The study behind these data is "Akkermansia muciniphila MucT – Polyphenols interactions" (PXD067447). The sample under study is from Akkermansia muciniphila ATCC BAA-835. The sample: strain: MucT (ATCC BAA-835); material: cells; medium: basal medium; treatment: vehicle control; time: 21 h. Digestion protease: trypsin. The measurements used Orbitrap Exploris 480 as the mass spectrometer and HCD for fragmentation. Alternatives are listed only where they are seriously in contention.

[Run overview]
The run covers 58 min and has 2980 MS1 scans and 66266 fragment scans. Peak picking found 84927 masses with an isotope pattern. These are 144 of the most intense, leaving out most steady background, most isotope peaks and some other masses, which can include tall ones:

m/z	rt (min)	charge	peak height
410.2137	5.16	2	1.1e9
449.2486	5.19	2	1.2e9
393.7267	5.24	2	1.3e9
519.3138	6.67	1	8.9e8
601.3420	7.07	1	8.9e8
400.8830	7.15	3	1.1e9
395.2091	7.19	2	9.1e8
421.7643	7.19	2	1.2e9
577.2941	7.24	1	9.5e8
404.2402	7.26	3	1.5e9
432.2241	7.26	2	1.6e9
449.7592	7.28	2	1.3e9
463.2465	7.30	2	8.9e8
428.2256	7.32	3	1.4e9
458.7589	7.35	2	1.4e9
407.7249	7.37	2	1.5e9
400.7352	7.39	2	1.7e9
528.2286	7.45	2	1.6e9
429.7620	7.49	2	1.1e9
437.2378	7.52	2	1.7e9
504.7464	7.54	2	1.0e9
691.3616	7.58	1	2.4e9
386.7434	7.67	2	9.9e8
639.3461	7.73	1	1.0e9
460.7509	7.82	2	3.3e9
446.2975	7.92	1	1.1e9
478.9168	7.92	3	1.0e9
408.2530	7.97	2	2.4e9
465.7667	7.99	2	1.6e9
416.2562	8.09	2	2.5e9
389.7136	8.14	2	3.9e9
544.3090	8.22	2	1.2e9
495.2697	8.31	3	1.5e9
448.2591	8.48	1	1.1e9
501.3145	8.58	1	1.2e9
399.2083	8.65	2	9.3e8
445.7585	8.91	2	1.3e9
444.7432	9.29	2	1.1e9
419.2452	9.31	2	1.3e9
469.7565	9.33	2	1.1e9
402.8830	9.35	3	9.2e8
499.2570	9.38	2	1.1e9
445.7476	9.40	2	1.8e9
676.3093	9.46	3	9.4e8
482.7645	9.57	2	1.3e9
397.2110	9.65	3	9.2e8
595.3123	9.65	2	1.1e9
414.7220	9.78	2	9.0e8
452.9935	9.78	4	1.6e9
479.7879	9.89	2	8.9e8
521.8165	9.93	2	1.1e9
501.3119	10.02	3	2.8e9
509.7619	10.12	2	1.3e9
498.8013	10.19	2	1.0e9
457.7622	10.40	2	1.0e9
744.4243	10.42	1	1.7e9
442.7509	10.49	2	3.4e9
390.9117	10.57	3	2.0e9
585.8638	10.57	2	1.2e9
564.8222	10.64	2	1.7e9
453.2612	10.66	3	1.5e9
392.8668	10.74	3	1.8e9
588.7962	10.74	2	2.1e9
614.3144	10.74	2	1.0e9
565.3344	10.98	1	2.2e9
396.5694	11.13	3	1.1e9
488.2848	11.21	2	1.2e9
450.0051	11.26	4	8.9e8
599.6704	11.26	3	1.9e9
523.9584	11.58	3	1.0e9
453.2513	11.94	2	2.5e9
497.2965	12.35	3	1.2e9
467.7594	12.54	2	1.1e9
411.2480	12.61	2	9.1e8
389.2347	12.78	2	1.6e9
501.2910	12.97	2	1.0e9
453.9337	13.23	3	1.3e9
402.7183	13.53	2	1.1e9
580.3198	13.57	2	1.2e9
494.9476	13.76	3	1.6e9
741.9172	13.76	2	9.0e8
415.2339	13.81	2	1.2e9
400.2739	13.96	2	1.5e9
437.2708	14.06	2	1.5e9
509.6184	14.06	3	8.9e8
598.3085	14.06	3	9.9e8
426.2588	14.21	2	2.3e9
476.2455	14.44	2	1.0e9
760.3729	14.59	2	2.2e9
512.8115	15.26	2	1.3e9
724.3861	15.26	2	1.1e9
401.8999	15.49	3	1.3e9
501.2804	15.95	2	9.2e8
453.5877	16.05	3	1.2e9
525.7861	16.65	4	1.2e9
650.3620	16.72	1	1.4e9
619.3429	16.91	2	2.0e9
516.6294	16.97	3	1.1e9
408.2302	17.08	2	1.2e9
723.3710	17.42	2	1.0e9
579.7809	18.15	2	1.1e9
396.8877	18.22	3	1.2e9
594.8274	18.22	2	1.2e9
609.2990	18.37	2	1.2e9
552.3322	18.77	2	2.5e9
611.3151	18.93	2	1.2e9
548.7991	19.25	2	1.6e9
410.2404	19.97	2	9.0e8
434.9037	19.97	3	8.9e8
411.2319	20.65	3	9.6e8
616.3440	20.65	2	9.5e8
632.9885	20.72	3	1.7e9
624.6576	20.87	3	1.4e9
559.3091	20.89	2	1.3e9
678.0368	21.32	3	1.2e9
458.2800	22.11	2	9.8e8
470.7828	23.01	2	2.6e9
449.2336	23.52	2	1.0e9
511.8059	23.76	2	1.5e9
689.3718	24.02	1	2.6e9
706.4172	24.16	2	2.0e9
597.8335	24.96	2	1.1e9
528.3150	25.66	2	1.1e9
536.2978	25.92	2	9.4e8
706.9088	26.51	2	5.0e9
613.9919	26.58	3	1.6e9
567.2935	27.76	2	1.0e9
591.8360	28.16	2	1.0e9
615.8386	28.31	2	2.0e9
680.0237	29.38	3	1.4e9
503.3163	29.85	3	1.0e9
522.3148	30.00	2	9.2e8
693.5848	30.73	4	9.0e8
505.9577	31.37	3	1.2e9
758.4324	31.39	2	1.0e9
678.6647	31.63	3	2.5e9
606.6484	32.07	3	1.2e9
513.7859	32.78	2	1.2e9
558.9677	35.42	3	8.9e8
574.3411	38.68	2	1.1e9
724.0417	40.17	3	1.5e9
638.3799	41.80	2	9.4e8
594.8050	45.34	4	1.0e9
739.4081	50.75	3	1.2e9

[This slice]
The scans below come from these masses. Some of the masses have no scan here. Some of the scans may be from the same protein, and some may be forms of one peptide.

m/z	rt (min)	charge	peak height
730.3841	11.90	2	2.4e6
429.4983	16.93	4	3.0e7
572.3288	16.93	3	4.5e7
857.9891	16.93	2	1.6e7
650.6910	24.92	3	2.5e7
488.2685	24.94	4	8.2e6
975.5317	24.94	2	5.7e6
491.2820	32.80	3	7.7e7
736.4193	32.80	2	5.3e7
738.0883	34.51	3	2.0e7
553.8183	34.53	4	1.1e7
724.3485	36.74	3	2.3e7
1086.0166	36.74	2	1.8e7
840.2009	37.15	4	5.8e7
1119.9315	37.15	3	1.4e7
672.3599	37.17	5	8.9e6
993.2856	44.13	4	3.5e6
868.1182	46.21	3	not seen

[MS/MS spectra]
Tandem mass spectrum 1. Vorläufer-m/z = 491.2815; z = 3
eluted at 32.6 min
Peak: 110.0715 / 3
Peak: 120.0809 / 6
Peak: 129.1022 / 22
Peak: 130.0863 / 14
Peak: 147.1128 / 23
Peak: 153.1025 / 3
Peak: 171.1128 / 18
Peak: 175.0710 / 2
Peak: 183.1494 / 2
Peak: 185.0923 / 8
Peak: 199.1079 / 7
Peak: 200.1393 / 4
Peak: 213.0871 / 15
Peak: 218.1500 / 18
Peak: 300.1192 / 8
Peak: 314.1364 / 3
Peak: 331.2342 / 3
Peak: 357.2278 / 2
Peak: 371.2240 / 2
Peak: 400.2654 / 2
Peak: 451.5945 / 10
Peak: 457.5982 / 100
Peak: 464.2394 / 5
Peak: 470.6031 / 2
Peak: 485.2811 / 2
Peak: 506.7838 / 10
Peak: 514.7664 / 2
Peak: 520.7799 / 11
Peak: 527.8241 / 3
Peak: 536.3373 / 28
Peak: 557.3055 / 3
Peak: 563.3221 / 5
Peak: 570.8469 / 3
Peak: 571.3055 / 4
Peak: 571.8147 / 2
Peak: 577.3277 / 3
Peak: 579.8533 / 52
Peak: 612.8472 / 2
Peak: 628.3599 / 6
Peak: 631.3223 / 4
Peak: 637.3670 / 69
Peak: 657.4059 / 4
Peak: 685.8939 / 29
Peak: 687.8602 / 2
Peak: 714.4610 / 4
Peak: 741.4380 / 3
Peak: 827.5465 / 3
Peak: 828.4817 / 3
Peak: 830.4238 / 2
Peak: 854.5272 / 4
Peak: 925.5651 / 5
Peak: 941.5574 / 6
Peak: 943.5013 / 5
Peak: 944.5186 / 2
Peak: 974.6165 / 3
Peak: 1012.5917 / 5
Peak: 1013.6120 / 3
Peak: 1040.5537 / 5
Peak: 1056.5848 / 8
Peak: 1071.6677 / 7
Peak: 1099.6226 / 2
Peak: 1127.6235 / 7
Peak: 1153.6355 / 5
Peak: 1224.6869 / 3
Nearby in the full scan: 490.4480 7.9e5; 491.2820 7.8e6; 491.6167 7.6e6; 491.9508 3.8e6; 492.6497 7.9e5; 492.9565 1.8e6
Peptide candidates:
1. TPDSPFIRNLLAK (confidence 0.99)
Identified fragments: 120.08 immonium F; 129.10 y1-H2O; 130.09 y1-NH3; 147.11 y1; 171.11 a2; 185.09 internal SP; 199.11 b2; 200.14 y2-H2O; 213.09 internal PD; 218.15 y2; 300.12 internal PDS; 314.14 b3; 331.23 y3; 457.60 y12^3; 485.28 p-H2O^3; 514.77 b9^2; 527.82 y9-NH3^2; 536.34 y9^2; 570.85 y10-H2O^2; 571.31 b10^2; 579.85 y10^2; 628.36 y11-H2O^2; 637.37 y11^2; 685.89 y12^2; 714.46 y6; 741.44 internal PFIRNL; 827.55 y7; 974.62 y8; 1071.67 y9

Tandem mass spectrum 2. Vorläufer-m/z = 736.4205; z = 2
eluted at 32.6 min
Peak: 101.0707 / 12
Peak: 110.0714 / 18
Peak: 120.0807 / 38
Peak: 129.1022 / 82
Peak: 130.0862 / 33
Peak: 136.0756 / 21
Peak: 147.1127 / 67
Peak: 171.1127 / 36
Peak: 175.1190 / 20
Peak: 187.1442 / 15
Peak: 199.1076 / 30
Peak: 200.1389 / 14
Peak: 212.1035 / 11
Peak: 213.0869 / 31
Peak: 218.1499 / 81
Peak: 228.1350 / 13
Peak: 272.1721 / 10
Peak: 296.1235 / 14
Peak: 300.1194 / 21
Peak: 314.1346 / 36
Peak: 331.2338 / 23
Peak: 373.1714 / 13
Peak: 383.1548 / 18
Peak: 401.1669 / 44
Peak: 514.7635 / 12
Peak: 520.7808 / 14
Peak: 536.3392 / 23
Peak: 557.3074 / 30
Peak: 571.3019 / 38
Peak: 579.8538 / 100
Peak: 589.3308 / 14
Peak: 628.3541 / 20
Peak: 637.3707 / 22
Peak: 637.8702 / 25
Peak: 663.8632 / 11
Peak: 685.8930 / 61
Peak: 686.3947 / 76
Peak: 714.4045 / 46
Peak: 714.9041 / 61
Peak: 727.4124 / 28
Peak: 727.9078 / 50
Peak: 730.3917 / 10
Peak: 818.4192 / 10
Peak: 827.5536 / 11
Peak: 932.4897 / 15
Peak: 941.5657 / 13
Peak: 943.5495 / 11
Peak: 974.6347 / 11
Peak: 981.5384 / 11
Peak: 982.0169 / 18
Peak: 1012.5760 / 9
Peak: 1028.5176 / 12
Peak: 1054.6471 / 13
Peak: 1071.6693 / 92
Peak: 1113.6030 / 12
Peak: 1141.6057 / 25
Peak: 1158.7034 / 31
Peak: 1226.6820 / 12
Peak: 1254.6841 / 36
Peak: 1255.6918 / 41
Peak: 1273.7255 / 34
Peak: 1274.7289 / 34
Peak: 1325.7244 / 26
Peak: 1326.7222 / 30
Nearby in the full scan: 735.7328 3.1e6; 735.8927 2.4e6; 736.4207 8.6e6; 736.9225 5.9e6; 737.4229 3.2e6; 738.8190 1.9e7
Same neutral mass as scan 1, at another charge and at about the same time. Recurring here: scan 1's y2, y3, y7, y9, y9^2, y10^2, y11^2 and y12^2.
Peptide candidates:
1. TPDSPFIRNLLAK (confidence 0.99)
Identified fragments: 120.08 immonium F; 129.10 y1-H2O; 130.09 y1-NH3; 147.11 y1; 171.11 a2; 199.11 b2; 200.14 y2-H2O; 213.09 internal PD; 218.15 y2; 228.14 internal NL; 296.12 b3-H2O; 300.12 internal PDS; 314.13 b3; 331.23 y3; 373.17 a4; 383.15 b4-H2O; 401.17 b4; 514.76 b9^2; 536.34 y9^2; 571.30 b10^2; 579.85 y10^2; 628.35 internal PFIRN; 637.37 y11^2; 637.87 y11^2 iso1; 685.89 y12^2; 686.39 y12^2 iso1; 727.41 p-H2O^2; 727.91 p-NH3^2; 827.55 y7; 1028.52 b9; 1054.65 y9-NH3; 1071.67 y9; 1113.60 a10; 1141.61 b10; 1158.70 y10; 1226.68 a11; 1254.68 b11; 1255.69 b11 iso1; 1273.73 y11; 1274.73 y11 iso1; 1325.72 b12; 1326.72 b12 iso1

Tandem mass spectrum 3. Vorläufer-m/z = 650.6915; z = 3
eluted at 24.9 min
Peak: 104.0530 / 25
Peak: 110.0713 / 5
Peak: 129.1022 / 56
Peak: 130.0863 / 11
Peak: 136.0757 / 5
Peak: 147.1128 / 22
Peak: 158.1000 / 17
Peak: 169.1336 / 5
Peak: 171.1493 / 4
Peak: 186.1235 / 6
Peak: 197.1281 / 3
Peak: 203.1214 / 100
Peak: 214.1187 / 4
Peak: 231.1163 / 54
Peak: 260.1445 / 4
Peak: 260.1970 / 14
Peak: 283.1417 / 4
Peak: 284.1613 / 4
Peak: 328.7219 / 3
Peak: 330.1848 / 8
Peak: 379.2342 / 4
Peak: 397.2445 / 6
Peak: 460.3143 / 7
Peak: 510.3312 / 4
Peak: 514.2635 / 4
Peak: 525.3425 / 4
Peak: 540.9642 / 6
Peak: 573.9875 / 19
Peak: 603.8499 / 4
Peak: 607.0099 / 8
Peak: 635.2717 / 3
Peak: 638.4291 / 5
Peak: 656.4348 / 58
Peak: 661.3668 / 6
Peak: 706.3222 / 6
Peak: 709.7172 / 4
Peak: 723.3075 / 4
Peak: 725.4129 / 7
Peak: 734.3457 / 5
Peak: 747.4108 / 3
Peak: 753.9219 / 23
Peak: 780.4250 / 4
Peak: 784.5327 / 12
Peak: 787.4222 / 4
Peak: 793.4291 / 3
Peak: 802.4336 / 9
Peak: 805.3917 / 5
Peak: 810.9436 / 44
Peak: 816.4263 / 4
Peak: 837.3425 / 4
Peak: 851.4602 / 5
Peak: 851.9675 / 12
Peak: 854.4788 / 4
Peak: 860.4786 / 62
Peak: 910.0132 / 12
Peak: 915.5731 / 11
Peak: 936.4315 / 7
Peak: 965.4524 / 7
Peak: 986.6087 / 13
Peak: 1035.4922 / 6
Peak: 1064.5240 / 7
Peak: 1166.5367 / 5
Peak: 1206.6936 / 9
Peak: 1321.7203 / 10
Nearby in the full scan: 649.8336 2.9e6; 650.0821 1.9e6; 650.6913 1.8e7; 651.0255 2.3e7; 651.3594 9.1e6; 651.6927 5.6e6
Peptide candidates:
1. MVVNGKDGYAMKPVSILK (confidence 0.99)
Identified fragments: 104.05 immonium M; 129.10 y1-H2O; 130.09 y1-NH3; 136.08 immonium Y; 147.11 y1; 169.13 internal PV-CO; 186.12 internal GK; 197.13 internal PV; 203.12 a2; 214.12 internal VN; 231.12 b2; 260.14 internal MK; 260.20 y2; 284.16 internal PVS; 328.72 y6^2; 330.18 b3; 397.24 internal PVSI; 460.31 y4; 510.33 internal PVSIL; 540.96 y15^3; 573.99 y16^3; 603.85 y11^2; 607.01 y17^3; 638.43 y6-H2O; 656.43 y6; 661.37 y12^2; 725.41 y13^2; 753.92 y14^2; 784.53 y7; 802.43 y15-NH3^2; 810.94 y15^2; 851.97 y16-NH3^2; 860.48 y16^2; 910.01 y17^2; 915.57 y8; 986.61 y9; 1035.49 b10; 1166.54 b11; 1206.69 y11; 1321.72 y12

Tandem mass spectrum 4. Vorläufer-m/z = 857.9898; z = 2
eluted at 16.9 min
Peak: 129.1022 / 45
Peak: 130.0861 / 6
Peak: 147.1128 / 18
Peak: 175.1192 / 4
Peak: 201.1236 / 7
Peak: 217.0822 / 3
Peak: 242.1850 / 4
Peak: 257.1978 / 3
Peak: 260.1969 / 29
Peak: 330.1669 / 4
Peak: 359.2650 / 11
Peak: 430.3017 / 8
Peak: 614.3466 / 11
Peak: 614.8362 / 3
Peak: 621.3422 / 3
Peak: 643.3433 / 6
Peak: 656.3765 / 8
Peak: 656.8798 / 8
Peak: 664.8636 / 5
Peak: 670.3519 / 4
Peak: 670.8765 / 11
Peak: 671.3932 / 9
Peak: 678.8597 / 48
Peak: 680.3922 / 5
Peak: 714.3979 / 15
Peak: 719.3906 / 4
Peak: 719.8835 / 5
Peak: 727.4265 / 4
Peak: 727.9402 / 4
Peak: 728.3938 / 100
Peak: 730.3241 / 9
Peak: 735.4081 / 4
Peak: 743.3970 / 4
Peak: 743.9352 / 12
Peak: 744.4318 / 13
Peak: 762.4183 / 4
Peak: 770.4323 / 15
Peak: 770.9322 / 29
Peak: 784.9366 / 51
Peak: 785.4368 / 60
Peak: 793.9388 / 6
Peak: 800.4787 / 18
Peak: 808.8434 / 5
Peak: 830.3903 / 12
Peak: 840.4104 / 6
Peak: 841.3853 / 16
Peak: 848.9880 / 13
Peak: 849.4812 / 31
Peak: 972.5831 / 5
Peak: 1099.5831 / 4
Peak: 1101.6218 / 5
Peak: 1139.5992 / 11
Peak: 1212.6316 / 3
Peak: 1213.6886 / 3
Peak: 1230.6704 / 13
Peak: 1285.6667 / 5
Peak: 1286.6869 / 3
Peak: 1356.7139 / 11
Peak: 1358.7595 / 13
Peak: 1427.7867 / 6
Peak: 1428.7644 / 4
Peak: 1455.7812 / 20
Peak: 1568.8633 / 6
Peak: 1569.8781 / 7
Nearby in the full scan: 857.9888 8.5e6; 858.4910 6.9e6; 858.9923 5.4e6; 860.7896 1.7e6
Peptide candidates:
1. DIKKEEDRASLAVIK (confidence 0.99)
Identified fragments: 129.10 y1-H2O; 130.09 y1-NH3; 147.11 y1; 201.12 a2; 242.19 y2-H2O; 257.20 internal KK; 260.20 y2; 359.27 y3; 430.30 y4; 614.35 b5; 643.34 b11^2; 670.35 b12-NH3^2; 670.88 y12-H2O^2; 678.86 b12^2; 719.39 b13-H2O^2; 719.88 b13-NH3^2; 728.39 b13^2; 743.40 b6; 743.94 y13^2; 744.43 y13^2 iso1; 784.94 b14^2; 785.44 b14^2 iso1; 800.48 y14^2; 840.41 b7-H2O; 848.99 p-H2O^2; 849.48 p-NH3^2; 972.58 y9; 1101.62 y10; 1230.67 y11; 1285.67 b11; 1356.71 b12; 1358.76 y12; 1427.79 a13; 1455.78 b13; 1568.86 b14; 1569.88 b14 iso1

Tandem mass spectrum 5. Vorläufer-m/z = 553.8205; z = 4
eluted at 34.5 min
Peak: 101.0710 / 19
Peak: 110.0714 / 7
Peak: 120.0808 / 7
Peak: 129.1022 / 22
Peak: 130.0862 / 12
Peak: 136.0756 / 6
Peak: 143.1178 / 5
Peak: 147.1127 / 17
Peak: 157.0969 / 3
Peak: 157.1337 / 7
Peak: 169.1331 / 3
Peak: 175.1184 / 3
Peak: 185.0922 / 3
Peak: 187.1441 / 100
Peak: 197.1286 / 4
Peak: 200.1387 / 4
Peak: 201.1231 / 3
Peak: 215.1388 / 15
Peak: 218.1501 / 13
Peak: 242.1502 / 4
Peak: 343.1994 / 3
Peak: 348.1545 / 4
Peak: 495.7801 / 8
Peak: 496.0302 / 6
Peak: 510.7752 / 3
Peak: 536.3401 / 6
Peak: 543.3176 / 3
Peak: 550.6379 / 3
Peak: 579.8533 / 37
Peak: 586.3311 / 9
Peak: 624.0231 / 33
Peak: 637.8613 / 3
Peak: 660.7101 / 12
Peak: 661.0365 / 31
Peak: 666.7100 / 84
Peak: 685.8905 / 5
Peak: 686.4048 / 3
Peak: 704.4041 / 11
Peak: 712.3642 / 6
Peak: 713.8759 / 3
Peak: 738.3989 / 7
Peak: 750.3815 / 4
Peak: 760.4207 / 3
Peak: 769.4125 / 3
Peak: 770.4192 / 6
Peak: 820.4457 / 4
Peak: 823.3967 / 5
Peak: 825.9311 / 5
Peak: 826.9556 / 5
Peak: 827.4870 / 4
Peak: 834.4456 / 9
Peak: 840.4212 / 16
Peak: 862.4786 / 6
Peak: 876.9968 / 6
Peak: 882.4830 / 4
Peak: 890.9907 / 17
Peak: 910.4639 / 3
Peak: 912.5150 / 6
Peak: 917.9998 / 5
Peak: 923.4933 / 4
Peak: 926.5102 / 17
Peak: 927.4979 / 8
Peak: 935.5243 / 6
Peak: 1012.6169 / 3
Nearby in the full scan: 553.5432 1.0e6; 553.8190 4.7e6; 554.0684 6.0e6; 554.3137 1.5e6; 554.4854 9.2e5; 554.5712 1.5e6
Against scan 2, the neutral mass is about 740.43 Da heavier. Recurring here: scan 2's y1, y2, y9^2, y10^2 and y12^2.
Peptide candidates:
1. TLQLERTPDSPFIRNLLAK (confidence 0.99)
Identified fragments: 101.07 immonium Q; 120.08 immonium F; 129.10 y1-H2O; 130.09 y1-NH3; 147.11 y1; 157.10 internal SP-CO; 185.09 internal SP; 187.14 a2; 197.13 b2-H2O; 200.14 y2-H2O; 201.12 y2-NH3; 215.14 b2; 218.15 y2; 242.15 internal LQ; 343.20 b3; 536.34 y9^2; 543.32 y14^3; 579.85 y10^2; 586.33 y15^3; 624.02 y16^3; 666.71 y17^3; 685.89 y12^2; 704.40 y18^3; 935.52 y16^2

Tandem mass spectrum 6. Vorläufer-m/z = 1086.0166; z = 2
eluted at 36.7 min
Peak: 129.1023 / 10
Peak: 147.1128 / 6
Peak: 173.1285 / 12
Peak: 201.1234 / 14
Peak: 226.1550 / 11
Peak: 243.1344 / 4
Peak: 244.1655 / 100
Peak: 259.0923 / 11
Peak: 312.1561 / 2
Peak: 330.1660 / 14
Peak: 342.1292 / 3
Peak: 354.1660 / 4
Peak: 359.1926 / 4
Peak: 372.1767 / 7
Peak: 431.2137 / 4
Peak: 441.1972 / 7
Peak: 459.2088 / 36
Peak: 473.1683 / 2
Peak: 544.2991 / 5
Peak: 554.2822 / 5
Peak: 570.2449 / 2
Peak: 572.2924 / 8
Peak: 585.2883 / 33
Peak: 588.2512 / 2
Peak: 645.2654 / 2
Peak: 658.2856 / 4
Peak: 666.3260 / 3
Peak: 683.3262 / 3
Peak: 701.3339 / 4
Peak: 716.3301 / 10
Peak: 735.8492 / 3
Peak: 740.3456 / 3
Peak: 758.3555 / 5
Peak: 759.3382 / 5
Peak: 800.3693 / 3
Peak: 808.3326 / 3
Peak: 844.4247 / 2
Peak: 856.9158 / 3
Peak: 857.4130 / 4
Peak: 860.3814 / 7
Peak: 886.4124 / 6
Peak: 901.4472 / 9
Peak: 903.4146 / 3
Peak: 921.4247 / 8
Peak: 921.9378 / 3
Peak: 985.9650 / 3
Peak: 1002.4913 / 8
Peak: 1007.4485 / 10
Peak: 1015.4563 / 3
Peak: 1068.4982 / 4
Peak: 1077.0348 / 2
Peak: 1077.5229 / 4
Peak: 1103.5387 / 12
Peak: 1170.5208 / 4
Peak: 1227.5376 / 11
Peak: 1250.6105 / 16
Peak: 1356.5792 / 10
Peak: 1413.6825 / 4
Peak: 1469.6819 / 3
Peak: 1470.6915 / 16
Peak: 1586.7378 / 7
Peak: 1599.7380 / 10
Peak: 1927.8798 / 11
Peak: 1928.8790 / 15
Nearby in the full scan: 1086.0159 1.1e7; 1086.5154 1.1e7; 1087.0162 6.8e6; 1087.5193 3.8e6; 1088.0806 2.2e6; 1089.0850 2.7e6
Peptide candidates:
1. SLEEIEGYFTTGKMPEDPK (confidence 0.99)
Identified fragments: 129.10 y1-H2O; 147.11 y1; 173.13 a2; 201.12 b2; 226.16 y2-H2O; 243.13 internal LE; 244.17 y2; 259.09 internal EE; 312.16 b3-H2O; 330.17 b3; 342.13 internal PED; 354.17 internal LEE-H2O; 359.19 y3; 372.18 internal LEE; 431.21 a4; 441.20 b4-H2O; 459.21 b4; 473.17 internal MPED; 544.30 a5; 554.28 b5-H2O; 572.29 b5; 585.29 y5; 683.33 b6-H2O; 701.33 b6; 716.33 y6; 735.85 y13^2; 740.35 b7-H2O; 758.36 b7; 800.37 y14^2; 844.42 y7; 856.92 y15^2; 857.41 y15^2 iso1; 901.45 y8; 903.41 b8-H2O; 921.42 b8; 985.97 y17^2; 1002.49 y9; 1068.50 b9; 1103.54 y10; 1250.61 y11; 1413.68 y12; 1470.69 y13; 1586.74 b14; 1599.74 y14; 1927.88 b17; 1928.88 b17 iso1

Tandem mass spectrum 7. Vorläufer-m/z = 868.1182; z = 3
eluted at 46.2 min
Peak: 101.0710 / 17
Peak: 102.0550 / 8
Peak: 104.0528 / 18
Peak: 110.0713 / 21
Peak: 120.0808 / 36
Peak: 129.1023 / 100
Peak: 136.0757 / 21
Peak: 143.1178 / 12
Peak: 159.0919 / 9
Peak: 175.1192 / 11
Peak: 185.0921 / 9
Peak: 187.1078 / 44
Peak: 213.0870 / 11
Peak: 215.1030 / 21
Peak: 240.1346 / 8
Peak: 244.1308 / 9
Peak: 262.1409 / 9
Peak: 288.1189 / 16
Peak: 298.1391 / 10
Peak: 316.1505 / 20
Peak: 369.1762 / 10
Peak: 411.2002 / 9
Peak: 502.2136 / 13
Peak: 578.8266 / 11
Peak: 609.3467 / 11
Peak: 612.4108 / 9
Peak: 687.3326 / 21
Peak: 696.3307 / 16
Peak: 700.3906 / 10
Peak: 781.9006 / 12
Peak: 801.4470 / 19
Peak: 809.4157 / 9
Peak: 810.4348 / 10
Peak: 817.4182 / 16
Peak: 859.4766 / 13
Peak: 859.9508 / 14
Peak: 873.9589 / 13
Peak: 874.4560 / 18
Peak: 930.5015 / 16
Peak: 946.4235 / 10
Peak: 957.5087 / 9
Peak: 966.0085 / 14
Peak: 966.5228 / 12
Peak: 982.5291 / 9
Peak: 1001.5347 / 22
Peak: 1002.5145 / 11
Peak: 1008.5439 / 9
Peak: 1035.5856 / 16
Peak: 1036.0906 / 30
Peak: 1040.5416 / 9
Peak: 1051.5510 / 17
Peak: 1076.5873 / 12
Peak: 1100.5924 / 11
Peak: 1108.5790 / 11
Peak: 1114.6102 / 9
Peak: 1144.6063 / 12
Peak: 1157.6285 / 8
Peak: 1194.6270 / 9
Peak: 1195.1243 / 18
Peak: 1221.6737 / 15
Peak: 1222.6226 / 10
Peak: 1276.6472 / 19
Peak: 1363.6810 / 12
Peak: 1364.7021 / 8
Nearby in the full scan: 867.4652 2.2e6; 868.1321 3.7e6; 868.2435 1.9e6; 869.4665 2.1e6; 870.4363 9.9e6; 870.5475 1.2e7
Peptide candidates:
1. DVTADVAALLAAQSPSVQKEFEQGK (confidence 0.99)
Identified fragments: 101.07 immonium Q; 102.06 immonium E; 120.08 immonium F; 129.10 y1-H2O; 187.11 a2; 215.10 b2; 288.12 internal TAD; 298.14 b3-H2O; 316.15 b3; 369.18 y6^2; 502.21 b5; 781.90 y14^2; 817.42 y15^2; 873.96 y16^2; 874.46 y16^2 iso1; 930.50 y17^2; 957.51 y18-NH3^2; 966.01 y18^2; 1001.53 y19^2; 1040.54 b11; 1108.58 y21^2; 1194.63 y23^2; 1195.12 y23^2 iso1; 1222.62 b13-NH3; 1276.65 y11; 1363.68 y12

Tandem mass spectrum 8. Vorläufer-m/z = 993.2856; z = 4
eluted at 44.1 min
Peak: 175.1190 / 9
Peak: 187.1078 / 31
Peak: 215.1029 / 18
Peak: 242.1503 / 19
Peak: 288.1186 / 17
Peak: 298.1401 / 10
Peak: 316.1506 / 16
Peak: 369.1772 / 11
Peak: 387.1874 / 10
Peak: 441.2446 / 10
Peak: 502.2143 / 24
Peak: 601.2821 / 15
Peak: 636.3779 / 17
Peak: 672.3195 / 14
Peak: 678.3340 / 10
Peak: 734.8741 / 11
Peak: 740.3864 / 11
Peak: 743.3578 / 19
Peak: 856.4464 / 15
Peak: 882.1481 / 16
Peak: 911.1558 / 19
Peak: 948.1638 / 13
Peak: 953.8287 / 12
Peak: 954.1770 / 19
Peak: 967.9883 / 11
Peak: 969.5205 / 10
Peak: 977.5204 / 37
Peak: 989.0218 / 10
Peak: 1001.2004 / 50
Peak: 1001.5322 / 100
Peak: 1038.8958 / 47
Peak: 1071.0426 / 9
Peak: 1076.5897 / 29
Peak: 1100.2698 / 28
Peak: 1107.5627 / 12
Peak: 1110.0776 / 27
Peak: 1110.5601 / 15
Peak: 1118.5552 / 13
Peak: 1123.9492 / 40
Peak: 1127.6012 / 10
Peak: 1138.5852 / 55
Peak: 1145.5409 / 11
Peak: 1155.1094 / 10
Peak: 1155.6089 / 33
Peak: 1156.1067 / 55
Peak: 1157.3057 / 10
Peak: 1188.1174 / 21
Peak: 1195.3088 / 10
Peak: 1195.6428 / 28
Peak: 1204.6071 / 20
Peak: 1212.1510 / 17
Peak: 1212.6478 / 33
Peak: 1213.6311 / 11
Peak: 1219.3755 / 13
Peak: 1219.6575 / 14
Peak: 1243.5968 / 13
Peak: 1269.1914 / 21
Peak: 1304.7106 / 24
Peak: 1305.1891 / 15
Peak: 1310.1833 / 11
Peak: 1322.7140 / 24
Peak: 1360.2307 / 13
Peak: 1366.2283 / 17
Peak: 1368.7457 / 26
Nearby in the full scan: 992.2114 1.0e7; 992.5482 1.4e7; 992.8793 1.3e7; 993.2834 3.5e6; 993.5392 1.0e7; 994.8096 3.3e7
Relative to scan 7, the neutral mass is about 1367.78 Da heavier. The peaks in common include scan 7's b2, b3 and b5.
Peptide candidates:
1. DVTADVAALLAAQSPSVQKEFEQGKDVGSIRTLQLER (confidence 0.90)
Identified fragments: 175.12 y1; 187.11 a2; 215.10 b2; 242.15 internal LQ; 288.12 internal TAD; 298.14 b3-H2O; 316.15 b3; 369.18 b4-H2O; 387.19 b4; 502.21 b5; 601.28 b6; 636.38 y11^2; 672.32 b7; 743.36 b8; 856.45 b9; 882.15 y23^3; 911.16 y24^3; 953.83 y25^3; 969.52 b10; 977.52 y26^3; 989.02 p-NH3^4; 1001.20 y27^3; 1001.53 y27^3 iso1; 1038.90 y28^3; 1076.59 y29^3; 1100.27 y30^3; 1123.95 y31^3; 1195.31 y33^3; 1195.64 y33^3 iso1; 1322.71 y23^2; 1366.23 y24^2; 1368.75 y12-H2O

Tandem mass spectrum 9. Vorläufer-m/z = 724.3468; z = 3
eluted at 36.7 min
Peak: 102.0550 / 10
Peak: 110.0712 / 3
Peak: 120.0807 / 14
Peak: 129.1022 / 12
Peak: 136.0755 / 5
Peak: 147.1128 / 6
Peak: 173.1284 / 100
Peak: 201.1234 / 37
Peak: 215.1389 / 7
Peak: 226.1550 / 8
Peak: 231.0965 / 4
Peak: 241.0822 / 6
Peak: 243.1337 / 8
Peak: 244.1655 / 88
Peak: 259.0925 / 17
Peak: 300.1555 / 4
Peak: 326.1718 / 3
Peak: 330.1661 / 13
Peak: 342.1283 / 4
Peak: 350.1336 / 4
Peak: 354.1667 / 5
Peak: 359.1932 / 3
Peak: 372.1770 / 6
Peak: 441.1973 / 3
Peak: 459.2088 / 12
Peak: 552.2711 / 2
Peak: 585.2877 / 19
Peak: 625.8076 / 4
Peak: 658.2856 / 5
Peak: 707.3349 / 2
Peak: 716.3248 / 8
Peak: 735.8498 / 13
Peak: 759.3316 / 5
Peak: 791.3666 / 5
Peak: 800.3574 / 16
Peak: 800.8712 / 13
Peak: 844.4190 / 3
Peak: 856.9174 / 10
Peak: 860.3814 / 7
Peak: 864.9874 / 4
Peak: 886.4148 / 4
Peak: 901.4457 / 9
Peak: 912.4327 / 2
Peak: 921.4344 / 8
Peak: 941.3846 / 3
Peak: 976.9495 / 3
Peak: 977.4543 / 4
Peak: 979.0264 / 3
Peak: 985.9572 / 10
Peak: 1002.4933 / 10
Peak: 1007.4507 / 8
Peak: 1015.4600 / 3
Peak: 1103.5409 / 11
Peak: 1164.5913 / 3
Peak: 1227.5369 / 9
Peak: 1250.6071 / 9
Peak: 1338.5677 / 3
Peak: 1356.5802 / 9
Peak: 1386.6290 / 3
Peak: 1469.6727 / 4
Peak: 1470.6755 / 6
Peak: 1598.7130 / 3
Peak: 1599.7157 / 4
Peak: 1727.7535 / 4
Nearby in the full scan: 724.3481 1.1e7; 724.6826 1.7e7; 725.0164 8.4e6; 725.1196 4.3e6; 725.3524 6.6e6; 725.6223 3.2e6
Same neutral mass as scan 6, at another charge and at about the same time. Shared peaks include that scan's y7, y8, y9, y10, y11, y13^2, y15^2 and y17^2.
Peptide candidates:
1. SLEEIEGYFTTGKMPEDPK (confidence 0.99)
Identified fragments: 102.06 immonium E; 120.08 immonium F; 129.10 y1-H2O; 136.08 immonium Y; 147.11 y1; 173.13 a2; 201.12 b2; 215.14 internal LE-CO; 226.16 y2-H2O; 231.10 internal EE-CO; 241.08 internal EE-H2O; 243.13 internal LE; 244.17 y2; 259.09 internal EE; 300.16 internal IEG; 330.17 b3; 342.13 internal PED; 350.13 internal EGY; 354.17 internal LEE-H2O; 359.19 y3; 372.18 internal LEE; 441.20 b4-H2O; 459.21 b4; 552.27 y10^2; 585.29 y5; 625.81 y11^2; 707.33 y12^2; 716.32 y6; 735.85 y13^2; 791.37 y14-H2O^2; 844.42 y7; 856.92 y15^2; 901.45 y8; 912.43 y16-H2O^2; 976.95 y17-H2O^2; 977.45 y17-H2O^2 iso1; 985.96 y17^2; 1002.49 y9; 1103.54 y10; 1250.61 y11

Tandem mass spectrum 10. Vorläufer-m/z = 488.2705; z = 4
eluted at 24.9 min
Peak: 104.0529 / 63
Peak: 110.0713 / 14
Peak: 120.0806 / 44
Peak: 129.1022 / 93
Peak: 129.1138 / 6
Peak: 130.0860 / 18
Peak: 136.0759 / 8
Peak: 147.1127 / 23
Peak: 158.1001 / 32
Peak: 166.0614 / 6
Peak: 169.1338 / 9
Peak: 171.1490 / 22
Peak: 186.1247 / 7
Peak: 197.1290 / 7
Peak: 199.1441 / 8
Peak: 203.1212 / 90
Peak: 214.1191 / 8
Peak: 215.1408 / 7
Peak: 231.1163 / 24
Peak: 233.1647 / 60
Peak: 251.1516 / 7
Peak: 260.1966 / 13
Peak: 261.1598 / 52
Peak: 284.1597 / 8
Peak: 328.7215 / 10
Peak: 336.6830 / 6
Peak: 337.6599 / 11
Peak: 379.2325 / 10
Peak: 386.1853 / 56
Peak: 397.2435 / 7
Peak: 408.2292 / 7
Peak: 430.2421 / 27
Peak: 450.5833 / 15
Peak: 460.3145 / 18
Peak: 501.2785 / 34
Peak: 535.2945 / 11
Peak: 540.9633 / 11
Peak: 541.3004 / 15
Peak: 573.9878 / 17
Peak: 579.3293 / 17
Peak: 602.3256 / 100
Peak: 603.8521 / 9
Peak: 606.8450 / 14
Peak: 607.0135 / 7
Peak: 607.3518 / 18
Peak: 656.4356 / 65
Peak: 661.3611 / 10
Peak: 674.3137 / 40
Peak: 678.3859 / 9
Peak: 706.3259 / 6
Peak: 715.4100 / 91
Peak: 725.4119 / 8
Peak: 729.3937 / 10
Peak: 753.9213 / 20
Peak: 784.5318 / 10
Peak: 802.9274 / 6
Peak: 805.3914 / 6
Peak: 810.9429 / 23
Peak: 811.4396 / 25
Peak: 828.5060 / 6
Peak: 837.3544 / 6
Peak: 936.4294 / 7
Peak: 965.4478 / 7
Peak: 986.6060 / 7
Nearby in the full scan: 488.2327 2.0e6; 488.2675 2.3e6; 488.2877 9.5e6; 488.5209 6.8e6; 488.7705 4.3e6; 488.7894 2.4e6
Same neutral mass as scan 3, at another charge and at about the same time. Shared peaks include that scan's y11^2, y12^2, y13^2, y14^2, y15^2, y15^3, y16^3 and y17^3.
Peptide candidates:
1. MVVNGKDGYAMKPVSILK (confidence 0.99)
Identified fragments: 104.05 immonium M; 129.10 y1-H2O; 130.09 y1-NH3; 136.08 immonium Y; 147.11 y1; 203.12 a2; 231.12 b2; 260.20 y2; 284.16 internal PVS; 328.72 y6^2; 397.24 internal PVSI; 460.31 y4; 540.96 y15^3; 541.30 y15^3 iso1; 573.99 y16^3; 603.85 y11^2; 607.01 y17^3; 656.44 y6; 661.36 y12^2; 725.41 y13^2; 753.92 y14^2; 784.53 y7; 810.94 y15^2; 811.44 y15^2 iso1; 986.61 y9
Looks chimeric with: FLITAGPTR (2+, m/z 488.29): 261.16 b2; 430.24 y4; 501.28 y5; 602.33 y6; 715.41 y7

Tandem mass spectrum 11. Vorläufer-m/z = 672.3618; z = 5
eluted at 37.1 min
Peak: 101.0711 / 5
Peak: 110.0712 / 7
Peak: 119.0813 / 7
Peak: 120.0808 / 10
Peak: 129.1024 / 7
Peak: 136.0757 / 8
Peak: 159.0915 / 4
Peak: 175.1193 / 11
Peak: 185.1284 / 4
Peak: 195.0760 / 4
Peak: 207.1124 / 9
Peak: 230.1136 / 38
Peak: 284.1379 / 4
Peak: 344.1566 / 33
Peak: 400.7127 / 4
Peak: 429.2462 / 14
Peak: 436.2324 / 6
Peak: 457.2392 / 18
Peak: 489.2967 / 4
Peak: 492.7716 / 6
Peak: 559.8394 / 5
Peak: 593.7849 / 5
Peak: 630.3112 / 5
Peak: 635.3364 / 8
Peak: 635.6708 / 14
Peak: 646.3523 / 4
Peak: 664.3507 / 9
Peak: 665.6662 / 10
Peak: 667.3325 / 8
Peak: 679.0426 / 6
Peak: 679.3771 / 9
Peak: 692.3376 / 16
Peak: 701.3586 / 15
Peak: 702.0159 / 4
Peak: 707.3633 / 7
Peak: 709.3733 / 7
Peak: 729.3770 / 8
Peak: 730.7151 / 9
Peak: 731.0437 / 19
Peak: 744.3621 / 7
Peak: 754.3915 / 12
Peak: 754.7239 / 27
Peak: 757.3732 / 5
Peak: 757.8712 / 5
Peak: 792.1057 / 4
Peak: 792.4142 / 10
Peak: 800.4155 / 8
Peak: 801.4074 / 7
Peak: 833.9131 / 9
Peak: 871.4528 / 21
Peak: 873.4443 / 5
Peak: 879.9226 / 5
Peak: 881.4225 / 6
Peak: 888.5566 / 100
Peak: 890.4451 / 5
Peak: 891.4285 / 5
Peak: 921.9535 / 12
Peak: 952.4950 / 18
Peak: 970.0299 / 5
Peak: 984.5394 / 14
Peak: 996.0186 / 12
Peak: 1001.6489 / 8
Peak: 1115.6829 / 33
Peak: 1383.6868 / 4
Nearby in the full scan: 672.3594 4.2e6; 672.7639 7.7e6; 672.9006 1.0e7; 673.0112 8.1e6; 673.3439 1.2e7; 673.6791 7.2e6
Peptide candidates:
1. KDVTADVAALLAAQSPSVQKEFEQGKDVGSIR (confidence 0.90)
Identified fragments: 101.07 immonium Q; 120.08 immonium F; 175.12 y1; 400.71 b8^2; 436.23 b9^2; 492.77 b10^2; 630.31 b6; 635.34 y17^3; 635.67 y17^3 iso1; 646.35 y6; 664.35 y18^3; 729.38 b7; 730.72 y20^3; 731.04 y20^3 iso1; 754.39 y21^3; 754.72 y21^3 iso1; 800.42 b8; 871.45 b9; 952.50 y17^2; 984.54 b10; 996.02 y18^2
Looks chimeric with: TQNIPVIFLTAK (2+, m/z 672.90): 230.11 b2; 344.16 b3; 457.24 b4; 888.56 y8; 1001.65 y9; 1115.68 y10

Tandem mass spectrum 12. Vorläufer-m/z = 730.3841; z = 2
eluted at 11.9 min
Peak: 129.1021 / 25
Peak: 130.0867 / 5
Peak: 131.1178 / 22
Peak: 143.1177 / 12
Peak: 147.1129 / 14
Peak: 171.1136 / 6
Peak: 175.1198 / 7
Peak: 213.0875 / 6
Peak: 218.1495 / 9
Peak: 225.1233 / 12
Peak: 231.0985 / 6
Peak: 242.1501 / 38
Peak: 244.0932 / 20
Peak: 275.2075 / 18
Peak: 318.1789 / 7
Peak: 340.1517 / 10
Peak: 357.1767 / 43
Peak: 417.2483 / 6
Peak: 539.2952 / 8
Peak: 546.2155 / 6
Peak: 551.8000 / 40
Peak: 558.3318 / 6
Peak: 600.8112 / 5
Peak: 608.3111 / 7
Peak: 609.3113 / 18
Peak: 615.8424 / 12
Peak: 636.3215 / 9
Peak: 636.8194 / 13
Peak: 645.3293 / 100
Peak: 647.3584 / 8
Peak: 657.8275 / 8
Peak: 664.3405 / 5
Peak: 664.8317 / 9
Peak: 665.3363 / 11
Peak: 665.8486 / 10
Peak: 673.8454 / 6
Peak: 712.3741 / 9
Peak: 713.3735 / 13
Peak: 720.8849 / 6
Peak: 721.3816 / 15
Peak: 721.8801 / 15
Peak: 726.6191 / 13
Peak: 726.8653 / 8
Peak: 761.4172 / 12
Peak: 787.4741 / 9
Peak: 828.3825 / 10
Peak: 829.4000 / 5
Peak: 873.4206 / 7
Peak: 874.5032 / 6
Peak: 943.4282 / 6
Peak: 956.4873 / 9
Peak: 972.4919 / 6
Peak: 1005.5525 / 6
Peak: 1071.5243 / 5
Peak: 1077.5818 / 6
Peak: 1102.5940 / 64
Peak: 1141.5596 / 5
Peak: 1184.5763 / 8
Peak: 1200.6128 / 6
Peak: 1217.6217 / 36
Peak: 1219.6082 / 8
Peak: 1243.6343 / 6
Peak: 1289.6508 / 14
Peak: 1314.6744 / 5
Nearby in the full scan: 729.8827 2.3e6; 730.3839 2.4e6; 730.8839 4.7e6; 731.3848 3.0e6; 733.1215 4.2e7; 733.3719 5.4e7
Peptide candidates:
1. LQDPMLNEKDKK picked at isotope +1 (confidence 0.90)
Identified fragments: 129.10 y1-H2O; 130.09 y1-NH3; 147.11 y1; 213.09 internal DP; 225.12 b2-NH3; 242.15 b2; 244.09 internal QD; 275.21 y2; 340.15 b3-NH3; 357.18 b3; 551.80 y9^2; 609.31 y10^2; 664.34 y11-H2O^2; 664.83 y11-NH3^2; 665.34 y11-NH3^2 iso1; 720.88 p-H2O^2; 721.38 p-H2O^2 iso1; 721.88 p-H2O^2 iso2; 761.42 y6; 874.50 y7; 1102.59 y9; 1217.62 y10

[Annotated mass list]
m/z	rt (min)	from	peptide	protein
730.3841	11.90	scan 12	LQDPMLNEKDKK picked at isotope +1	Outer membrane chaperone Skp (OmpH) (B2UND1)
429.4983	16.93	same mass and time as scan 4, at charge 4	DIKKEEDRASLAVIK	General substrate transporter (B2UNE5)
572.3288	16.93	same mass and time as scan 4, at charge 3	DIKKEEDRASLAVIK	General substrate transporter (B2UNE5)
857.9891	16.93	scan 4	DIKKEEDRASLAVIK	General substrate transporter (B2UNE5)
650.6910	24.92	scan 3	MVVNGKDGYAMKPVSILK	General substrate transporter (B2UNE5)
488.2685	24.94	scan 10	MVVNGKDGYAMKPVSILK	General substrate transporter (B2UNE5)
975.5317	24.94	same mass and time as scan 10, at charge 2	MVVNGKDGYAMKPVSILK	General substrate transporter (B2UNE5)
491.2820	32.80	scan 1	TPDSPFIRNLLAK	General substrate transporter (B2UNE5)
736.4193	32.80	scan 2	TPDSPFIRNLLAK	General substrate transporter (B2UNE5)
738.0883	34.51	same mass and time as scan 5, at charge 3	TLQLERTPDSPFIRNLLAK	General substrate transporter (B2UNE5)
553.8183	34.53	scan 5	TLQLERTPDSPFIRNLLAK	General substrate transporter (B2UNE5)
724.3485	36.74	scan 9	SLEEIEGYFTTGKMPEDPK	General substrate transporter (B2UNE5)
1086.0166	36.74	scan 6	SLEEIEGYFTTGKMPEDPK	General substrate transporter (B2UNE5)
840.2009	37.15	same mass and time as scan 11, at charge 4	KDVTADVAALLAAQSPSVQKEFEQGKDVGSIR	General substrate transporter (B2UNE5)
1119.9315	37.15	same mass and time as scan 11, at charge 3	KDVTADVAALLAAQSPSVQKEFEQGKDVGSIR	General substrate transporter (B2UNE5)
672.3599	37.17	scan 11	KDVTADVAALLAAQSPSVQKEFEQGKDVGSIR	General substrate transporter (B2UNE5)
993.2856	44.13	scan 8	DVTADVAALLAAQSPSVQKEFEQGKDVGSIRTLQLER	General substrate transporter (B2UNE5)
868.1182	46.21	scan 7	DVTADVAALLAAQSPSVQKEFEQGK	General substrate transporter (B2UNE5)

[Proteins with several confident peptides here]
- Scans 1, 2, 3, 4, 5, 6, 7, 8, 9, 10 and 11: 8 peptides of General substrate transporter (Amuc_0419, B2UNE5). These scans cover residues 377-427, 478-492, 501-518 and 625-643 of its 653 residues.